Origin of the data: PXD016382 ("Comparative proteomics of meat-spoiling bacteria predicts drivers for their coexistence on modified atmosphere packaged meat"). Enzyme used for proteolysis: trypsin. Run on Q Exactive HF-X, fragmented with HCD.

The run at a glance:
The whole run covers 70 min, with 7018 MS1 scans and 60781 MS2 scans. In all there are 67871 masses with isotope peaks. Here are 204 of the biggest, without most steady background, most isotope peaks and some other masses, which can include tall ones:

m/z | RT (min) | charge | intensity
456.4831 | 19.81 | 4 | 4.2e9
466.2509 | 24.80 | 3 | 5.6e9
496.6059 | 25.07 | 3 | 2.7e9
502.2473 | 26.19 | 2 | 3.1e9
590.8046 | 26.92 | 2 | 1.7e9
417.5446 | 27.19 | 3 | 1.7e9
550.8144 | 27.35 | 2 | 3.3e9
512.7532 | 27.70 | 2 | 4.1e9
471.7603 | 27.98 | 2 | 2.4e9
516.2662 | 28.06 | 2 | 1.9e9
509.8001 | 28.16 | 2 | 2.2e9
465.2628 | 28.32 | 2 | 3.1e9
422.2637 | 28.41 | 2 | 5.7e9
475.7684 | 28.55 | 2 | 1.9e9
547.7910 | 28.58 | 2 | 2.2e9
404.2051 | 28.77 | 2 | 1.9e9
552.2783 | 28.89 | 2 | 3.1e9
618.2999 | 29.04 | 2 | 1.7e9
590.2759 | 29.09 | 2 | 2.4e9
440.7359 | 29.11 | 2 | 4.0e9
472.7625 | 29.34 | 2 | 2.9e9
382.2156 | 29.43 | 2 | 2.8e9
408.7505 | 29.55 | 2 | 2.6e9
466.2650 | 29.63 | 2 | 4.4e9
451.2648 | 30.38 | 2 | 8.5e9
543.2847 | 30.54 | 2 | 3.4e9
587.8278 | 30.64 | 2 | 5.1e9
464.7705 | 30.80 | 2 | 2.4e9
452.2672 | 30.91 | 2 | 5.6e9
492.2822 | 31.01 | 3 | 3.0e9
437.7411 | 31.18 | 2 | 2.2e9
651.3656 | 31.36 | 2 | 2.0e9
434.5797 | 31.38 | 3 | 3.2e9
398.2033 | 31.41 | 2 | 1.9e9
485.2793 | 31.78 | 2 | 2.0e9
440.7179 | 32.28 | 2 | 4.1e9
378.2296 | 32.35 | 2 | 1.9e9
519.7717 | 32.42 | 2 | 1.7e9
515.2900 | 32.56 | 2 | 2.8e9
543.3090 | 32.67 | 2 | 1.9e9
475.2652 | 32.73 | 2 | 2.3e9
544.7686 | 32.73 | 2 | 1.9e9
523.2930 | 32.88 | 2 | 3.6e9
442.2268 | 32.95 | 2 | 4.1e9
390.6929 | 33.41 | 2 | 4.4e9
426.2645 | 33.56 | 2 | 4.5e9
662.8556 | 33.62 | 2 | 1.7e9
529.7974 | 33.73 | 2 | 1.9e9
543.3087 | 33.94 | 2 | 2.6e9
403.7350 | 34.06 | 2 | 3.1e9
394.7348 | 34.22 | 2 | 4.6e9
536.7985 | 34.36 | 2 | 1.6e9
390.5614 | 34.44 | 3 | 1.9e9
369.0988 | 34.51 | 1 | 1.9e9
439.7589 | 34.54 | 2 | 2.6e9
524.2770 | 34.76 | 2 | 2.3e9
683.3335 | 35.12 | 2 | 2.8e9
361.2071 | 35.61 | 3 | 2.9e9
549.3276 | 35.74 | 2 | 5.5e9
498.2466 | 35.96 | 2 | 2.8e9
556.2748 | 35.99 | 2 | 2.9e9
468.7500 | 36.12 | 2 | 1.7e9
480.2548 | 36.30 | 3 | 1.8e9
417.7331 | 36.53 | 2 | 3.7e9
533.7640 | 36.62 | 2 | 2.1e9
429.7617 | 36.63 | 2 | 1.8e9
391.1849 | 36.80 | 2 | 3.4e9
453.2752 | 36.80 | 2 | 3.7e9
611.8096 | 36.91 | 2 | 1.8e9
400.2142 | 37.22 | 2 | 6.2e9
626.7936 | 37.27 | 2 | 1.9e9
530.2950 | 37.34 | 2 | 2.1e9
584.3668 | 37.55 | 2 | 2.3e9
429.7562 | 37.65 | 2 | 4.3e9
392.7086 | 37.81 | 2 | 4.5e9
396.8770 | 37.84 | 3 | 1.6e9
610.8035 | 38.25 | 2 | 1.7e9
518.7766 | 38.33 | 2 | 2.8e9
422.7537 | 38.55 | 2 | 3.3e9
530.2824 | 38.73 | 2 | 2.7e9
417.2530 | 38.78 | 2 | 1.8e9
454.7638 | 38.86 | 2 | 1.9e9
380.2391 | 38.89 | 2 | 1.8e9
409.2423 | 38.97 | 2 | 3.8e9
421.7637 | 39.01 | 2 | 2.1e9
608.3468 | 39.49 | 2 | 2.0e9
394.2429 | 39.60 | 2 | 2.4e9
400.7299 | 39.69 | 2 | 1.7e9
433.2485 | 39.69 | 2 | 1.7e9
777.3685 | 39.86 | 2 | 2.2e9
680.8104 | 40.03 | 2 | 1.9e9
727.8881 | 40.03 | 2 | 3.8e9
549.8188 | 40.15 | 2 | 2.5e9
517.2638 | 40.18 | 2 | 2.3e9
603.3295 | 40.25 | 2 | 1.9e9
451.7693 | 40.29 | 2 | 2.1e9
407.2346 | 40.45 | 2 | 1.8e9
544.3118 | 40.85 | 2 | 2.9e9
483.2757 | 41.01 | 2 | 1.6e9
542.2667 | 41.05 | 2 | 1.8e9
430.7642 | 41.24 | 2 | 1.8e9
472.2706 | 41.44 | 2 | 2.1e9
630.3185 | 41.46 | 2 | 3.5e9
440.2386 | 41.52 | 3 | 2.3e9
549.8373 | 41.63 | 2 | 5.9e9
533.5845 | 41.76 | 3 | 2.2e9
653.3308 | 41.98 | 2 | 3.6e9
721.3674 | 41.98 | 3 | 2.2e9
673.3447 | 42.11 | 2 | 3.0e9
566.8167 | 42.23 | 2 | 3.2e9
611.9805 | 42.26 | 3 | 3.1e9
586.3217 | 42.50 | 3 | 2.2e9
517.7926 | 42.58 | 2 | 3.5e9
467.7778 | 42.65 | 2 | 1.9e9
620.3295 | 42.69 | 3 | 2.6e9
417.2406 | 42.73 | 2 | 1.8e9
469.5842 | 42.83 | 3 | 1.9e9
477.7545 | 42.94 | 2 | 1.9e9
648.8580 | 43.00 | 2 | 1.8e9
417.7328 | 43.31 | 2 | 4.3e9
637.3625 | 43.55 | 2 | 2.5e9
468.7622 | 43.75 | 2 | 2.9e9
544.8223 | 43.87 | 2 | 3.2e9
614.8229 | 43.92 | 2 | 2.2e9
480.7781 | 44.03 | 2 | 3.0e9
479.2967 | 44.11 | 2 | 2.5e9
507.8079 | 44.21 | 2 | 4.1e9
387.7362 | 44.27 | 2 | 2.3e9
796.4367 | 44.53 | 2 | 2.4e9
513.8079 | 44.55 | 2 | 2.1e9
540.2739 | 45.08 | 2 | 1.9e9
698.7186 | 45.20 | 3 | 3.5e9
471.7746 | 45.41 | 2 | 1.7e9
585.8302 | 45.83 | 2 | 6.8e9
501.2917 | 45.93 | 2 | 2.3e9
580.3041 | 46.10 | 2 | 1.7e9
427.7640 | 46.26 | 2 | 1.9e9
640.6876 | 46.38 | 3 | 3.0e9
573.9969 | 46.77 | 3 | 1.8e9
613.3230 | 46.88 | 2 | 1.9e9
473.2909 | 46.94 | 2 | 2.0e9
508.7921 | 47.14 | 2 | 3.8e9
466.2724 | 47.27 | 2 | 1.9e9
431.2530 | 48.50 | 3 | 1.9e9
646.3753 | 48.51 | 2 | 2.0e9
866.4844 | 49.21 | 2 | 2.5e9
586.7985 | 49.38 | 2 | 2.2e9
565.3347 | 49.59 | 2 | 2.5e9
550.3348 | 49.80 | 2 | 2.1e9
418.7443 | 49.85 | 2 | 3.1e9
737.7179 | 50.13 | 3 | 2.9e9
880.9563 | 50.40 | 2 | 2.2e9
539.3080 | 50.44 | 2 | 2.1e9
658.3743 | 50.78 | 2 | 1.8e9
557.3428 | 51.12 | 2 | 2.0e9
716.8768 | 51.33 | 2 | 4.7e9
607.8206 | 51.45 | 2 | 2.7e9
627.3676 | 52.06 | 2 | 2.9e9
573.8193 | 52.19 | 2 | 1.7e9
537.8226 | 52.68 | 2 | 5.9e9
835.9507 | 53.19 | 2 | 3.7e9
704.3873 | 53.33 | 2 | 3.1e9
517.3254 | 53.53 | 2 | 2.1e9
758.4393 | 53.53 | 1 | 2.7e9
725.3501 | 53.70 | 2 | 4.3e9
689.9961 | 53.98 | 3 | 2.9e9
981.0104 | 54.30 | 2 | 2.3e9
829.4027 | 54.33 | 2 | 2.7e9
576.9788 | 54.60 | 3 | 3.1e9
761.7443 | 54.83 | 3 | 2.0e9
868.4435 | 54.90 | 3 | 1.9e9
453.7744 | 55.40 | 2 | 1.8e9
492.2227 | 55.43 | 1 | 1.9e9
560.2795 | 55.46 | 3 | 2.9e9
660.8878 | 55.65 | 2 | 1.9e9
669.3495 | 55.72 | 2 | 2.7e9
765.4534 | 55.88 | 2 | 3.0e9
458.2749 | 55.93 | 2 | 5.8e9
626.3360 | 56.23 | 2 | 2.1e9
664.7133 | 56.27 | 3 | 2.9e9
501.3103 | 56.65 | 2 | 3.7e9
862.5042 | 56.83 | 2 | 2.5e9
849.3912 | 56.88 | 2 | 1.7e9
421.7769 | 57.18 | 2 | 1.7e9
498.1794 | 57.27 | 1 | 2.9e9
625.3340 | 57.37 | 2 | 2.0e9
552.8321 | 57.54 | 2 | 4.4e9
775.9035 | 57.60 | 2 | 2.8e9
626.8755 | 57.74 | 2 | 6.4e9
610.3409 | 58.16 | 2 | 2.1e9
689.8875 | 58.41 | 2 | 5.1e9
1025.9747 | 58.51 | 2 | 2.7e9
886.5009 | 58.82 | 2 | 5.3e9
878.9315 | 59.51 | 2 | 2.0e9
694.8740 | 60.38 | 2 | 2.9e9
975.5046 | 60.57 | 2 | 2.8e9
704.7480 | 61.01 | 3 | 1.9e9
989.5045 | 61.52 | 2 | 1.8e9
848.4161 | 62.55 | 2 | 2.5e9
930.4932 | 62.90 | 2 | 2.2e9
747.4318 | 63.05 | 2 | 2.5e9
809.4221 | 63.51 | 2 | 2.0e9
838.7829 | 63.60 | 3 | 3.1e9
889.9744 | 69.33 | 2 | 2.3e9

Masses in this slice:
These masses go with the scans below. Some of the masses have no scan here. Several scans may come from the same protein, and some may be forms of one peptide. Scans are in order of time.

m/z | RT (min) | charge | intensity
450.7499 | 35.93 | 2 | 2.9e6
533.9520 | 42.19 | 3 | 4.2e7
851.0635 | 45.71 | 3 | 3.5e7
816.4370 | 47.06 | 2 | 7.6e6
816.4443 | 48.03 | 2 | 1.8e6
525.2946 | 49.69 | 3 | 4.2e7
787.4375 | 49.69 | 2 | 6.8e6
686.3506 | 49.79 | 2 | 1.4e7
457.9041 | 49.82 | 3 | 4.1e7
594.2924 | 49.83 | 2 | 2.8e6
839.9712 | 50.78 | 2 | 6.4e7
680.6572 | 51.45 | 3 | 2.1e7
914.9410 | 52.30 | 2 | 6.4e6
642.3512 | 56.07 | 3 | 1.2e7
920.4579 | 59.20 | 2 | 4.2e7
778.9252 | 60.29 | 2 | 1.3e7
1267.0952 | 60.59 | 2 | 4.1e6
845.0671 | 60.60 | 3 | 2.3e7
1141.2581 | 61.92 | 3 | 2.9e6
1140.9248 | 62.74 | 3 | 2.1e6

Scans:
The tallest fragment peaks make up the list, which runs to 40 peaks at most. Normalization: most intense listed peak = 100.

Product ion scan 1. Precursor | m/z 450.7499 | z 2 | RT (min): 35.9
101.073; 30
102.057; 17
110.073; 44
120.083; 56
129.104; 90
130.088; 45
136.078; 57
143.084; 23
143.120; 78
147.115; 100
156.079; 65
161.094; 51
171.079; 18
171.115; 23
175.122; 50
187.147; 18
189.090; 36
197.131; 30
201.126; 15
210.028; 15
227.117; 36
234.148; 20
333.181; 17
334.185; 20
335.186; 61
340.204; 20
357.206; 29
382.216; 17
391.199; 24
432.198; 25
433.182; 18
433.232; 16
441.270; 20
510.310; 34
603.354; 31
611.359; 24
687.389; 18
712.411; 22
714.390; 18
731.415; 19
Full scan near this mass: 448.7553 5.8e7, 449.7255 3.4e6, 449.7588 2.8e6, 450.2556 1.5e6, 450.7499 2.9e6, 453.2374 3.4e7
Annotated peaks:
156.08 → y1 +H
227.12 → y2 +A
340.20 → y3 +L
510.31 → y5 +GL
611.36 → y6 +T
712.41 → y7 +T
189.09 → b2 +TS
171.08 → b2-H2O
161.09 → a2
110.07 → immonium H
Candidates, best first:
- TSTTGLLAH | firm

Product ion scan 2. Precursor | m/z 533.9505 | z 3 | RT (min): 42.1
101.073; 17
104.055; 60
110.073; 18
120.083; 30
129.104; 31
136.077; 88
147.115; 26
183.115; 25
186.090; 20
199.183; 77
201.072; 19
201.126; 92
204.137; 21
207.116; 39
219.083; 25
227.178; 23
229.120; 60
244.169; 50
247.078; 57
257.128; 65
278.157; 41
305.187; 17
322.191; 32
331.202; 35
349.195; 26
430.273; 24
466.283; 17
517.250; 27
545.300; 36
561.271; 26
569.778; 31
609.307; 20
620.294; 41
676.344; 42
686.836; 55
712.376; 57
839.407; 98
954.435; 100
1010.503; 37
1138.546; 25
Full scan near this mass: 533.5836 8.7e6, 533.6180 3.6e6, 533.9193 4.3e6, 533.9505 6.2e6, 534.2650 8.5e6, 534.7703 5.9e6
Annotated peaks:
466.28 → y3 +KYR
1010.50 → y8
686.84 → y11++ +SFQ
227.18 → b2 +IL
561.27 → y9-NH3++
199.18 → a2
101.07 → immonium Q
120.08 → immonium F
136.08 → immonium Y
Candidates, best first:
- ILSFQSENVDKYR with an M+1 precursor | fair

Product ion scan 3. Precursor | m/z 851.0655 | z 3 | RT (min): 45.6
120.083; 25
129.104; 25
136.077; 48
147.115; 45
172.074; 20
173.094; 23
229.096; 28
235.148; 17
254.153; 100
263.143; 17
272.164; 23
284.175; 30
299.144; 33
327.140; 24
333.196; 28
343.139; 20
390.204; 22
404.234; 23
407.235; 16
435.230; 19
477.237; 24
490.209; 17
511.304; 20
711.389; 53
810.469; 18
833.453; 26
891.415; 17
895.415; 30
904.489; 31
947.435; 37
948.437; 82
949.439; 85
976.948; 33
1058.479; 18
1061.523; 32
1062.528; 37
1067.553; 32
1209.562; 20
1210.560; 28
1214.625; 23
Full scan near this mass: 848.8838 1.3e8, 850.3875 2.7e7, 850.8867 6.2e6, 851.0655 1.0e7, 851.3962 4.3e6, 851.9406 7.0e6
Annotated peaks:
147.12 → y1 +K
284.18 → y2 +H
511.30 → y4 +NI
711.39 → y6 +AE
895.42 → y16++
976.95 → y17++ +Y
1058.48 → y18++ +Y
173.09 → b2 +AT
272.16 → b3 +V
435.23 → b4 +Y
129.10 → y1-H2O
254.15 → b3-H2O
407.24 → a4
120.08 → immonium F
136.08 → immonium Y
Candidates, best first:
- ATVYYYGTNSENDDFVAENIHK with an M+1 precursor | good

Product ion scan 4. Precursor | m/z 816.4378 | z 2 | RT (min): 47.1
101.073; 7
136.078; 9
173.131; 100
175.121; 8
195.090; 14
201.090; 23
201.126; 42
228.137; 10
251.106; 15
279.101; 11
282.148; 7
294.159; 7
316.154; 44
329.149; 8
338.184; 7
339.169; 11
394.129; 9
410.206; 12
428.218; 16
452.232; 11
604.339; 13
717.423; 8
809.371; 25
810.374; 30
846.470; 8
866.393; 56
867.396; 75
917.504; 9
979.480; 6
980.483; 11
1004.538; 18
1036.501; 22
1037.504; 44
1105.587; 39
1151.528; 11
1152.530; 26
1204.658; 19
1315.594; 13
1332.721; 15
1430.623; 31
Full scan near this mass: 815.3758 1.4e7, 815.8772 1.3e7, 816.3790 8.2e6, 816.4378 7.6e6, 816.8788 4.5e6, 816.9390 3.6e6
Annotated peaks:
604.34 → y6
717.42 → y7 +I
846.47 → y8 +E
917.50 → y9 +A
1004.54 → y10 +S
1105.59 → y11 +T
1204.66 → y12 +V
1332.72 → y14 +GA
201.09 → b2 +EA
428.22 → b5 +VGA
282.15 → b3-H2O
339.17 → b4-H2O
410.21 → b5-H2O
228.14 → int(AVG)
Candidates, best first:
- EAVGAVTSAEIGAEISK | firm
Likely also present: TVDYDGLGPMENYR (2+), giving y1 175.12, b2 201.13, b3 316.15, y2 338.18, y3 452.23, y6 809.37, y7 866.39, y8 979.48, y9 1036.50, y10 1151.53

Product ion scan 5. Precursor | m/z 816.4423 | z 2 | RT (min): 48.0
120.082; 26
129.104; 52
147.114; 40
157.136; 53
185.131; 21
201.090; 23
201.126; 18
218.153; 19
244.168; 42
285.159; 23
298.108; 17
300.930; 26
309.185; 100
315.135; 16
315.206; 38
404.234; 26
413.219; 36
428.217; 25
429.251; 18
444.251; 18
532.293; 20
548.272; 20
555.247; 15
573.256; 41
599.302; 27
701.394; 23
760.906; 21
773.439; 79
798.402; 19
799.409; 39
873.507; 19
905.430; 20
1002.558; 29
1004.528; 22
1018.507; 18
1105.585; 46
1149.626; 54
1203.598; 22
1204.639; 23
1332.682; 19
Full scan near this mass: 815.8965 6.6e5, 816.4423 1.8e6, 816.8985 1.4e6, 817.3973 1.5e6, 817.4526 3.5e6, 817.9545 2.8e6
Same precursor as scan 4. Shared peaks include scan 4's b2, b5, y10, y11 and y12.
Annotated peaks:
147.11 → y1 +K
1004.53 → y10
1105.59 → y11 +T
1204.64 → y12 +V
1332.68 → y14 +GA
201.09 → b2 +EA
428.22 → b5 +VGA
129.10 → y1-H2O
Candidates, best first:
- EAVGAVTSAEIGAEISK | good

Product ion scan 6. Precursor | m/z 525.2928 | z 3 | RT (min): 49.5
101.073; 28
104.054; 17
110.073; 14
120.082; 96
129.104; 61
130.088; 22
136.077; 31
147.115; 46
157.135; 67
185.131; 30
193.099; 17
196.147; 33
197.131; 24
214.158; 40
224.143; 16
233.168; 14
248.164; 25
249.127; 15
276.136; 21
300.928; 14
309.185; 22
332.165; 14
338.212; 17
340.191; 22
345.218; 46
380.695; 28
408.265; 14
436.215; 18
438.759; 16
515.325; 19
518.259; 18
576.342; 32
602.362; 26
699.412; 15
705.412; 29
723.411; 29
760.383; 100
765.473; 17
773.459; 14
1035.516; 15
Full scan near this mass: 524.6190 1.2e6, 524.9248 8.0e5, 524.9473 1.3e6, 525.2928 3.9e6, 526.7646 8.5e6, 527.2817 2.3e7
Annotated peaks:
332.17 → y5++
760.38 → y6 +P
380.70 → y6++
1035.52 → y8 +FQ
518.26 → y8++
723.41 → y12++
436.22 → y7-NH3++
224.14 → b2-H2O
338.21 → b3-NH3
408.27 → b4-H2O
101.07 → a1
214.16 → a2
157.14 → int(IA-CO)
185.13 → int(IA)
276.14 → int(FQ)
110.07 → immonium H
120.08 → immonium F
136.08 → immonium Y
Candidates, best first:
- QIIAIFQPHTYSR | good

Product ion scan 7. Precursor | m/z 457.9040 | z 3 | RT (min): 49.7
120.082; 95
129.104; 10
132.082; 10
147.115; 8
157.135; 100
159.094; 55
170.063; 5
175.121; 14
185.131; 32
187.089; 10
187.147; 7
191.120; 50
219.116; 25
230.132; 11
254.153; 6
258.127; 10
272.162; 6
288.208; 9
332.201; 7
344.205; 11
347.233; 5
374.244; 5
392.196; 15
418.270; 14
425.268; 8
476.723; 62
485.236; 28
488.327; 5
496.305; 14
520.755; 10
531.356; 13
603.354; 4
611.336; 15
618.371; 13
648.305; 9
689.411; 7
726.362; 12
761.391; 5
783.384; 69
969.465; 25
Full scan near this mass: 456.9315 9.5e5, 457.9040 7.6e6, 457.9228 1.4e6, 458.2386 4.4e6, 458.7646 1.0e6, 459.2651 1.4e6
Annotated peaks:
175.12 → y1 +R
288.21 → y2 +L
425.27 → y3 +H
496.31 → y4 +A
611.34 → y5 +D
726.36 → y6 +D
783.38 → y7 +G
392.20 → y7++
969.47 → y8 +W
485.24 → y8++
520.76 → y9++ +A
185.13 → b2 +AI
332.20 → b3 +F
476.72 → y8-NH3++
157.14 → a2
191.12 → int(FA-CO)
219.12 → int(FA)
230.13 → int(AW-CO)
258.13 → int(AW)
120.08 → immonium F
159.09 → immonium W
Candidates, best first:
- AIFAWGDDAHLR | firm

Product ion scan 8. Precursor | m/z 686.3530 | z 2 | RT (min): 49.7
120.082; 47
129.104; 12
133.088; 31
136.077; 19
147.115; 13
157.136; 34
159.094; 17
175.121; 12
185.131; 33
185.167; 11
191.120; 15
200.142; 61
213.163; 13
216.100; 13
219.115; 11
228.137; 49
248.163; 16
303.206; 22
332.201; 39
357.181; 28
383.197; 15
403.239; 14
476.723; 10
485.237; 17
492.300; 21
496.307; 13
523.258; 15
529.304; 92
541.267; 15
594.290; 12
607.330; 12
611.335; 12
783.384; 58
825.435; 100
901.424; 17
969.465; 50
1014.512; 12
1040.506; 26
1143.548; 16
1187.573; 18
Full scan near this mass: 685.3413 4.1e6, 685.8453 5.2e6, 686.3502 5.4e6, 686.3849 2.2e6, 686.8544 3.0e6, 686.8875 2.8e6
Same neutral mass as scan 7, at another charge and at about the same time. The peaks in common include scan 7's b2, b3, y1, y4, y5, y7, y8 and y8++.
Annotated peaks:
175.12 → y1 +R
496.31 → y4 +AHL
611.34 → y5 +D
783.38 → y7 +GD
969.47 → y8 +W
485.24 → y8++
1040.51 → y9 +A
1187.57 → y10 +F
594.29 → y10++
185.13 → b2 +AI
332.20 → b3 +F
403.24 → b4 +A
476.72 → y8-NH3++
157.14 → a2
120.08 → immonium F
159.09 → immonium W
Candidates, best first:
- AIFAWGDDAHLR | firm

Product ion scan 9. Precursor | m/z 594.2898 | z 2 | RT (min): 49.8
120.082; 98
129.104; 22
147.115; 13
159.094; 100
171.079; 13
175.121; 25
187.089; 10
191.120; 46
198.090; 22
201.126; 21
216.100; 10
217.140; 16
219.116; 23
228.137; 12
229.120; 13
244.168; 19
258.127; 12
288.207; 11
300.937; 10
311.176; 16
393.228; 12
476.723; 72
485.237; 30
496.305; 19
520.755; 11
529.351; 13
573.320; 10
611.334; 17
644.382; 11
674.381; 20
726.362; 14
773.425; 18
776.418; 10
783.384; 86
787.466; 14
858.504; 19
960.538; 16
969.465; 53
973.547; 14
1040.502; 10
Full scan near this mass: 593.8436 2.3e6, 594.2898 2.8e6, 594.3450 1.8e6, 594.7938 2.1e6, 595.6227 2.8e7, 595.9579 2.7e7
Against scan 7, the neutral mass is about 184.13 Da lighter. The two peak together, so the shorter may have broken off the longer in the ion source. Recurring here: that scan's y2, y4, y5, y6, y7, y8, y8++ and y9++.
Annotated peaks:
175.12 → y1 +R
288.21 → y2 +L
496.31 → y4 +AH
611.33 → y5 +D
726.36 → y6 +D
783.38 → y7 +G
969.47 → y8 +W
485.24 → y8++
1040.50 → y9 +A
520.76 → y9++
219.12 → b2 +FA
476.72 → y8-NH3++
191.12 → a2
258.13 → int(AW)
120.08 → immonium F
159.09 → immonium W
Candidates, best first:
- FAWGDDAHLR | firm

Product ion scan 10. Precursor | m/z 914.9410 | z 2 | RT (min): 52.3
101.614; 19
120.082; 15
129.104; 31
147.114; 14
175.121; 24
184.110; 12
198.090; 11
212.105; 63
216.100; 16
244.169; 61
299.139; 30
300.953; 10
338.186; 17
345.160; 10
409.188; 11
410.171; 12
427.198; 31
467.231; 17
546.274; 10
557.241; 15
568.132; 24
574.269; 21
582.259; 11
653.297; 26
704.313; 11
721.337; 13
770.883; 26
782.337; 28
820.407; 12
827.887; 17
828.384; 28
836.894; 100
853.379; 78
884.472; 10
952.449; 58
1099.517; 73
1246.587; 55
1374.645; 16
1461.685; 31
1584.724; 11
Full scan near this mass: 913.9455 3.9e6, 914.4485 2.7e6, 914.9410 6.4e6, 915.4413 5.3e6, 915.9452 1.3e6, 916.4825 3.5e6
Annotated peaks:
175.12 → y1 +R
338.19 → y2 +Y
467.23 → y3 +E
582.26 → y4 +D
653.30 → y5 +A
782.34 → y6 +E
853.38 → y7 +A
952.45 → y8 +V
1099.52 → y9 +F
1246.59 → y10 +F
1374.65 → y11 +Q
1461.69 → y12 +S
836.89 → y14++ +PN
827.89 → y14-H2O++
828.38 → y14-NH3++
129.10 → a2
184.11 → int(PN-CO)
198.09 → int(SQ-H2O)
212.11 → int(PN)
216.10 → int(SQ)
299.14 → int(PNS)
427.20 → int(PNSQ)
574.27 → int(PNSQF)
721.34 → int(PNSQFF)
120.08 → immonium F
Candidates, best first:
- GVPNSQFFVAEADEYR | firm

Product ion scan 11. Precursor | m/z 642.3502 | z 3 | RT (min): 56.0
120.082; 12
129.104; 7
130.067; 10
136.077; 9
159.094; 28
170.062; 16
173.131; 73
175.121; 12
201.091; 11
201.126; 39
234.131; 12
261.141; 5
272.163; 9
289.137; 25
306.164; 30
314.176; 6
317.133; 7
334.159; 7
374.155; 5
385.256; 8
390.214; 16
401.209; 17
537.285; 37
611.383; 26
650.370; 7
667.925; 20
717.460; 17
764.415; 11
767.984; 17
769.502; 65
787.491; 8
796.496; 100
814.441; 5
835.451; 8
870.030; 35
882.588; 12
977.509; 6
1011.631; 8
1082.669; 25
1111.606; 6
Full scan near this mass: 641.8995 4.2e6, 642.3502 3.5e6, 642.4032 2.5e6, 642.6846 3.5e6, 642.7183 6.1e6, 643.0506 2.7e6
Annotated peaks:
175.12 → y1 +R
390.21 → y4 +GSA
537.29 → y5 +F
650.37 → y6 +I
764.42 → y7 +N
835.45 → y8 +A
1111.61 → y10 +YL
201.13 → b2 +SL
401.21 → b4 +EA
814.44 → b8
977.51 → b9 +Y
173.13 → a2
314.18 → int(LEA)
120.08 → immonium F
136.08 → immonium Y
Candidates, best first:
- SLEAADKVYLANIFGSAR | firm
Likely also present: TVAELPTAILVR (2+), giving b3 272.16, y7 769.50, y8 882.59, y9 1011.63, y10 1082.67

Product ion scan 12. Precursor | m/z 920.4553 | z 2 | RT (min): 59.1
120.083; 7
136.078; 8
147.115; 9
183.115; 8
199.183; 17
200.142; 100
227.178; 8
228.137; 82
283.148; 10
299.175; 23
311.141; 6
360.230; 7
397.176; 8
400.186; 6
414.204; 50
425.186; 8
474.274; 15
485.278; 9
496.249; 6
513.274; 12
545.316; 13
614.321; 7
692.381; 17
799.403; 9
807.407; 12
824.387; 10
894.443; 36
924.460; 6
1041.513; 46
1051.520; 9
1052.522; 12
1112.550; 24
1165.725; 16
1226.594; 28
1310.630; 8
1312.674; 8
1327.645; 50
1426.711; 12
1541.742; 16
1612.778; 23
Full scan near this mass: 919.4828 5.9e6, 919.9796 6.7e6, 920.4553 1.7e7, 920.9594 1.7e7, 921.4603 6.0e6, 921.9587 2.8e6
Annotated peaks:
147.12 → y1 +K
360.23 → y3 +NV
474.27 → y4 +N
545.32 → y5 +A
692.38 → y6 +F
807.41 → y7 +D
894.44 → y8 +S
1041.51 → y9 +F
1112.55 → y10 +A
1226.59 → y11 +N
1327.65 → y12 +T
1426.71 → y13 +V
1541.74 → y14 +D
1612.78 → y15 +A
228.14 → b2 +NI
299.18 → b3 +A
414.20 → b4 +D
513.27 → b5 +V
614.32 → b6 +T
799.40 → b8 +NA
397.18 → b4-NH3
496.25 → b5-NH3
200.14 → a2
485.28 → a5
120.08 → immonium F
Candidates, best first:
- NIADVTNAFSDFANNVK | firm

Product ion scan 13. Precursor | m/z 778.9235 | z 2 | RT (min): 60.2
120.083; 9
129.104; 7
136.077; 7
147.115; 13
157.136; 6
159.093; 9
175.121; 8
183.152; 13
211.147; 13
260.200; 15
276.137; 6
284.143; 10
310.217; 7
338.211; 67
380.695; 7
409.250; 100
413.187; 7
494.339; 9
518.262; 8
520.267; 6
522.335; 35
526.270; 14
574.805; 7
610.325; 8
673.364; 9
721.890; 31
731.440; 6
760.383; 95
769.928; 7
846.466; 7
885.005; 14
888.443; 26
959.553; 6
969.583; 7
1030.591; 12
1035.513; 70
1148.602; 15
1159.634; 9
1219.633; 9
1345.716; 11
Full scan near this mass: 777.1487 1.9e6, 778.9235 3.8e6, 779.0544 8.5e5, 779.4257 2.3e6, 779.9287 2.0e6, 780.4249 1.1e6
Against scan 6, the neutral mass is about 17.02 Da lighter. Recurring here: scan 6's y6, y6++, y8 and y8++.
Annotated peaks:
175.12 → y1 +R
526.27 → y4 +TYS
760.38 → y6 +PH
380.70 → y6++
888.44 → y7 +Q
1035.51 → y8 +F
518.26 → y8++
1148.60 → y9 +I
574.81 → y9++
1219.63 → y10 +A
610.33 → y10++
338.21 → b3 +(-17.03)-QII
409.25 → b4 +A
522.34 → b5 +I
310.22 → a3
494.34 → a5
276.14 → int(FQ)
120.08 → immonium F
136.08 → immonium Y
Candidates, best first:
- (-17.03)-QIIAIFQPHTYSR | firm

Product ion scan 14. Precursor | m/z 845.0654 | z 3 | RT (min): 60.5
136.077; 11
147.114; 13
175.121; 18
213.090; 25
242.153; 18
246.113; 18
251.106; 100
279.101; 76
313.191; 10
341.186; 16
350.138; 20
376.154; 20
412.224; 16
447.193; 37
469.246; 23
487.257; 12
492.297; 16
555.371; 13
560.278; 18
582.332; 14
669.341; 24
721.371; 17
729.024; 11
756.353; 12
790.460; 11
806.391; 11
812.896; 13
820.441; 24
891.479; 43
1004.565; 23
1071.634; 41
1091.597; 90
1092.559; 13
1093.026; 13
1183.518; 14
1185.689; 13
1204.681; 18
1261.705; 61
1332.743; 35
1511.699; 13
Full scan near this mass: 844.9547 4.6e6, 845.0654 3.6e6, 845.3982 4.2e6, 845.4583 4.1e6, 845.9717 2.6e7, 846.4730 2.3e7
Annotated peaks:
147.11 → y1 +K
806.39 → y6
1183.52 → y9 +DFD
1511.70 → y12 +TNI
756.35 → y12++
812.90 → y13++ +L
279.10 → b2 +DY
350.14 → b3 +A
447.19 → b4 +P
251.11 → a2
376.15 → int(PDY)
560.28 → int(PDYAI)
136.08 → immonium Y
Candidates, best first:
- DYAPDYAILTNIDFDHPDYFK | good
Likely also present: SGTIAGISLAVNDFGLR (2+), giving y1 175.12, b3 246.11, b6 487.26, y4 492.30, y6 721.37, y7 820.44, y8 891.48, y9 1004.57, y10 1091.60, y11 1204.68, y12 1261.71, y13 1332.74

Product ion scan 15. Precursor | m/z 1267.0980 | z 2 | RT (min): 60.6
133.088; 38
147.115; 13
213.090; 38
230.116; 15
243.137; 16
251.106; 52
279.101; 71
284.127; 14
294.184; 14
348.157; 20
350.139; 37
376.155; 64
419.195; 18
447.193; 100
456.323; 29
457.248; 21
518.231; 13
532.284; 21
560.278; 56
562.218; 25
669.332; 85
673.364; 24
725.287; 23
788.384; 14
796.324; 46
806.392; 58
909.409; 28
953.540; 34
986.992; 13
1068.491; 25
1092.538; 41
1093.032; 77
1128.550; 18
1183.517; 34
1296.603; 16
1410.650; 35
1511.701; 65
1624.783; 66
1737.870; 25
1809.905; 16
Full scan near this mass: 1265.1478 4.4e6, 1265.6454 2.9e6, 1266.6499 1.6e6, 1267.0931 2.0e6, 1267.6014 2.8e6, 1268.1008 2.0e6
The same neutral mass as scan 14, at another charge and at about the same time. Shared peaks include scan 14's b2, b3, b4, y1, y6, y9 and y12.
Annotated peaks:
147.12 → y1 +K
294.18 → y2 +F
457.25 → y3 +Y
669.33 → y5 +PD
806.39 → y6 +H
1068.49 → y8 +FD
1183.52 → y9 +D
1296.60 → y10 +I
1410.65 → y11 +N
1511.70 → y12 +T
1624.78 → y13 +L
1737.87 → y14 +I
1092.54 → y18++
279.10 → b2 +DY
350.14 → b3 +A
447.19 → b4 +P
562.22 → b5 +D
725.29 → b6 +Y
796.32 → b7 +A
909.41 → b8 +I
788.38 → y6-H2O
251.11 → a2
419.20 → a4
213.09 → int(PD)
284.13 → int(APD)
376.16 → int(PDY)
560.28 → int(PDYAI)
673.36 → int(PDYAIL)
1093.03 → y18++ M+1
Candidates, best first:
- DYAPDYAILTNIDFDHPDYFK | firm

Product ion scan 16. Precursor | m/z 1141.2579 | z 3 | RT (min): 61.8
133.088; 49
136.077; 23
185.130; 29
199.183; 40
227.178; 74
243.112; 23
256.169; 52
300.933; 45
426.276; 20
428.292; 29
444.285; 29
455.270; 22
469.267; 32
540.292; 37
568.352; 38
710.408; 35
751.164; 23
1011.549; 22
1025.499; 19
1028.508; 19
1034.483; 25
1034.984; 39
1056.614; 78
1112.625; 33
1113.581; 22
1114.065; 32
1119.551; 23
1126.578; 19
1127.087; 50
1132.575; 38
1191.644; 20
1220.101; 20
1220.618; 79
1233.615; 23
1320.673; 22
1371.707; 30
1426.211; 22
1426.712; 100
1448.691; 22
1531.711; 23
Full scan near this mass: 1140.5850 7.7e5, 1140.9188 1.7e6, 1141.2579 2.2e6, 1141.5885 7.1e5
Annotated peaks:
540.29 → y6
710.41 → y8 +AV
1011.55 → y11 +TSI
1112.63 → y12 +T
1371.71 → y14 +MQ
1126.58 → y22++
185.13 → b2 +AL
256.17 → b3 +A
426.28 → b5 +LG
136.08 → immonium Y
1127.09 → y22++ M+1
Candidates, best first:
- ALALGVTM(+15.99)MTYPDAVQEQIMQTTSIAVAGAHGK with an M+2 precursor | tentative
- ALALGVTMM(+15.99)TYPDAVQEQIMQTTSIAVAGAHGK with an M+2 precursor | speculative
- ALALGVTM(+15.99)MTYPDAVQ(+0.98)EQIMQTTSIAVAGAHGK with an M+1 precursor | speculative

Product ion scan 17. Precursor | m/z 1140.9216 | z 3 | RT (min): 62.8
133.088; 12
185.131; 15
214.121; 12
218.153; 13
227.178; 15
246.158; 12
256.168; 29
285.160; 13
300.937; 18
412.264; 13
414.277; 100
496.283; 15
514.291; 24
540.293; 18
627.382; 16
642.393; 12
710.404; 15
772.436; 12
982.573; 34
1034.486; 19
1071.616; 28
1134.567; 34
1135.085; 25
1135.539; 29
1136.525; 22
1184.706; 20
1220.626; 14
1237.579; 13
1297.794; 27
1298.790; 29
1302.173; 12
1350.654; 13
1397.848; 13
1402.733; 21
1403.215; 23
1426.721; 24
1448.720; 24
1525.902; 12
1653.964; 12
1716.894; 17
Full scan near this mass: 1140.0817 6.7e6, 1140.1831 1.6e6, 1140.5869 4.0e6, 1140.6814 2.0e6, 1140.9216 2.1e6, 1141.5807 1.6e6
Annotated peaks:
540.29 → y6
710.40 → y8 +AV
1134.57 → y22++
185.13 → b2 +AL
256.17 → b3 +A
Candidates, best first:
- ALALGVTMMTYPDAVQEQIM(+15.99)QTTSIAVAGAHGK with an M+1 precursor | tentative

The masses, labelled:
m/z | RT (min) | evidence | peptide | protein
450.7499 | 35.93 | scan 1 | TSTTGLLAH | murC
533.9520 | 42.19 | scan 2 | ILSFQSENVDKYR with an M+1 precursor (uncertain) | murC, if the peptide is right
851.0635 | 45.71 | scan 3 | ATVYYYGTNSENDDFVAENIHK with an M+1 precursor | murC
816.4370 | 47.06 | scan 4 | EAVGAVTSAEIGAEISK | murC
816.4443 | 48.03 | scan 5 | EAVGAVTSAEIGAEISK | murC
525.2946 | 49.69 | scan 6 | QIIAIFQPHTYSR | murC
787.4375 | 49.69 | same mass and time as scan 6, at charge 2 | QIIAIFQPHTYSR | murC
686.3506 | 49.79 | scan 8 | AIFAWGDDAHLR | murC
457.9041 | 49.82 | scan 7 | AIFAWGDDAHLR | murC
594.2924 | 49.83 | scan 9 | FAWGDDAHLR | murC
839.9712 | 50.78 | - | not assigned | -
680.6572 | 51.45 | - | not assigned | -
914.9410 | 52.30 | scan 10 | GVPNSQFFVAEADEYR | murC
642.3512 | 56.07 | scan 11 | SLEAADKVYLANIFGSAR | murC
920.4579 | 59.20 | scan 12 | NIADVTNAFSDFANNVK | murC
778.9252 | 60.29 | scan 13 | (-17.03)-QIIAIFQPHTYSR | murC
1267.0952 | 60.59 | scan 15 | DYAPDYAILTNIDFDHPDYFK | murC
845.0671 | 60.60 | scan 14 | DYAPDYAILTNIDFDHPDYFK | murC
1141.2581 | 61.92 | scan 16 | ALALGVTM(+15.99)MTYPDAVQEQIMQTTSIAVAGAHGK with an M+2 precursor (modification uncertain) | murC
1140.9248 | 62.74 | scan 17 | ALALGVTMMTYPDAVQEQIM(+15.99)QTTSIAVAGAHGK with an M+1 precursor (only a guess) | murC, if the peptide is right

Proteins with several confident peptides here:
- Scans 1, 3, 4, 5, 6, 7, 8, 9, 10, 11, 12, 13, 14, 15 and 16: 11 peptides of UDP-N-acetylmuramate--L-alanine ligase (murC, A0AB35FX67). These scans cover residues 83-124, 143-158, 163-200, 202-213, 219-240, 339-351 and 362-396 of its 444 residues. Scans 2 and 17 may belong here too.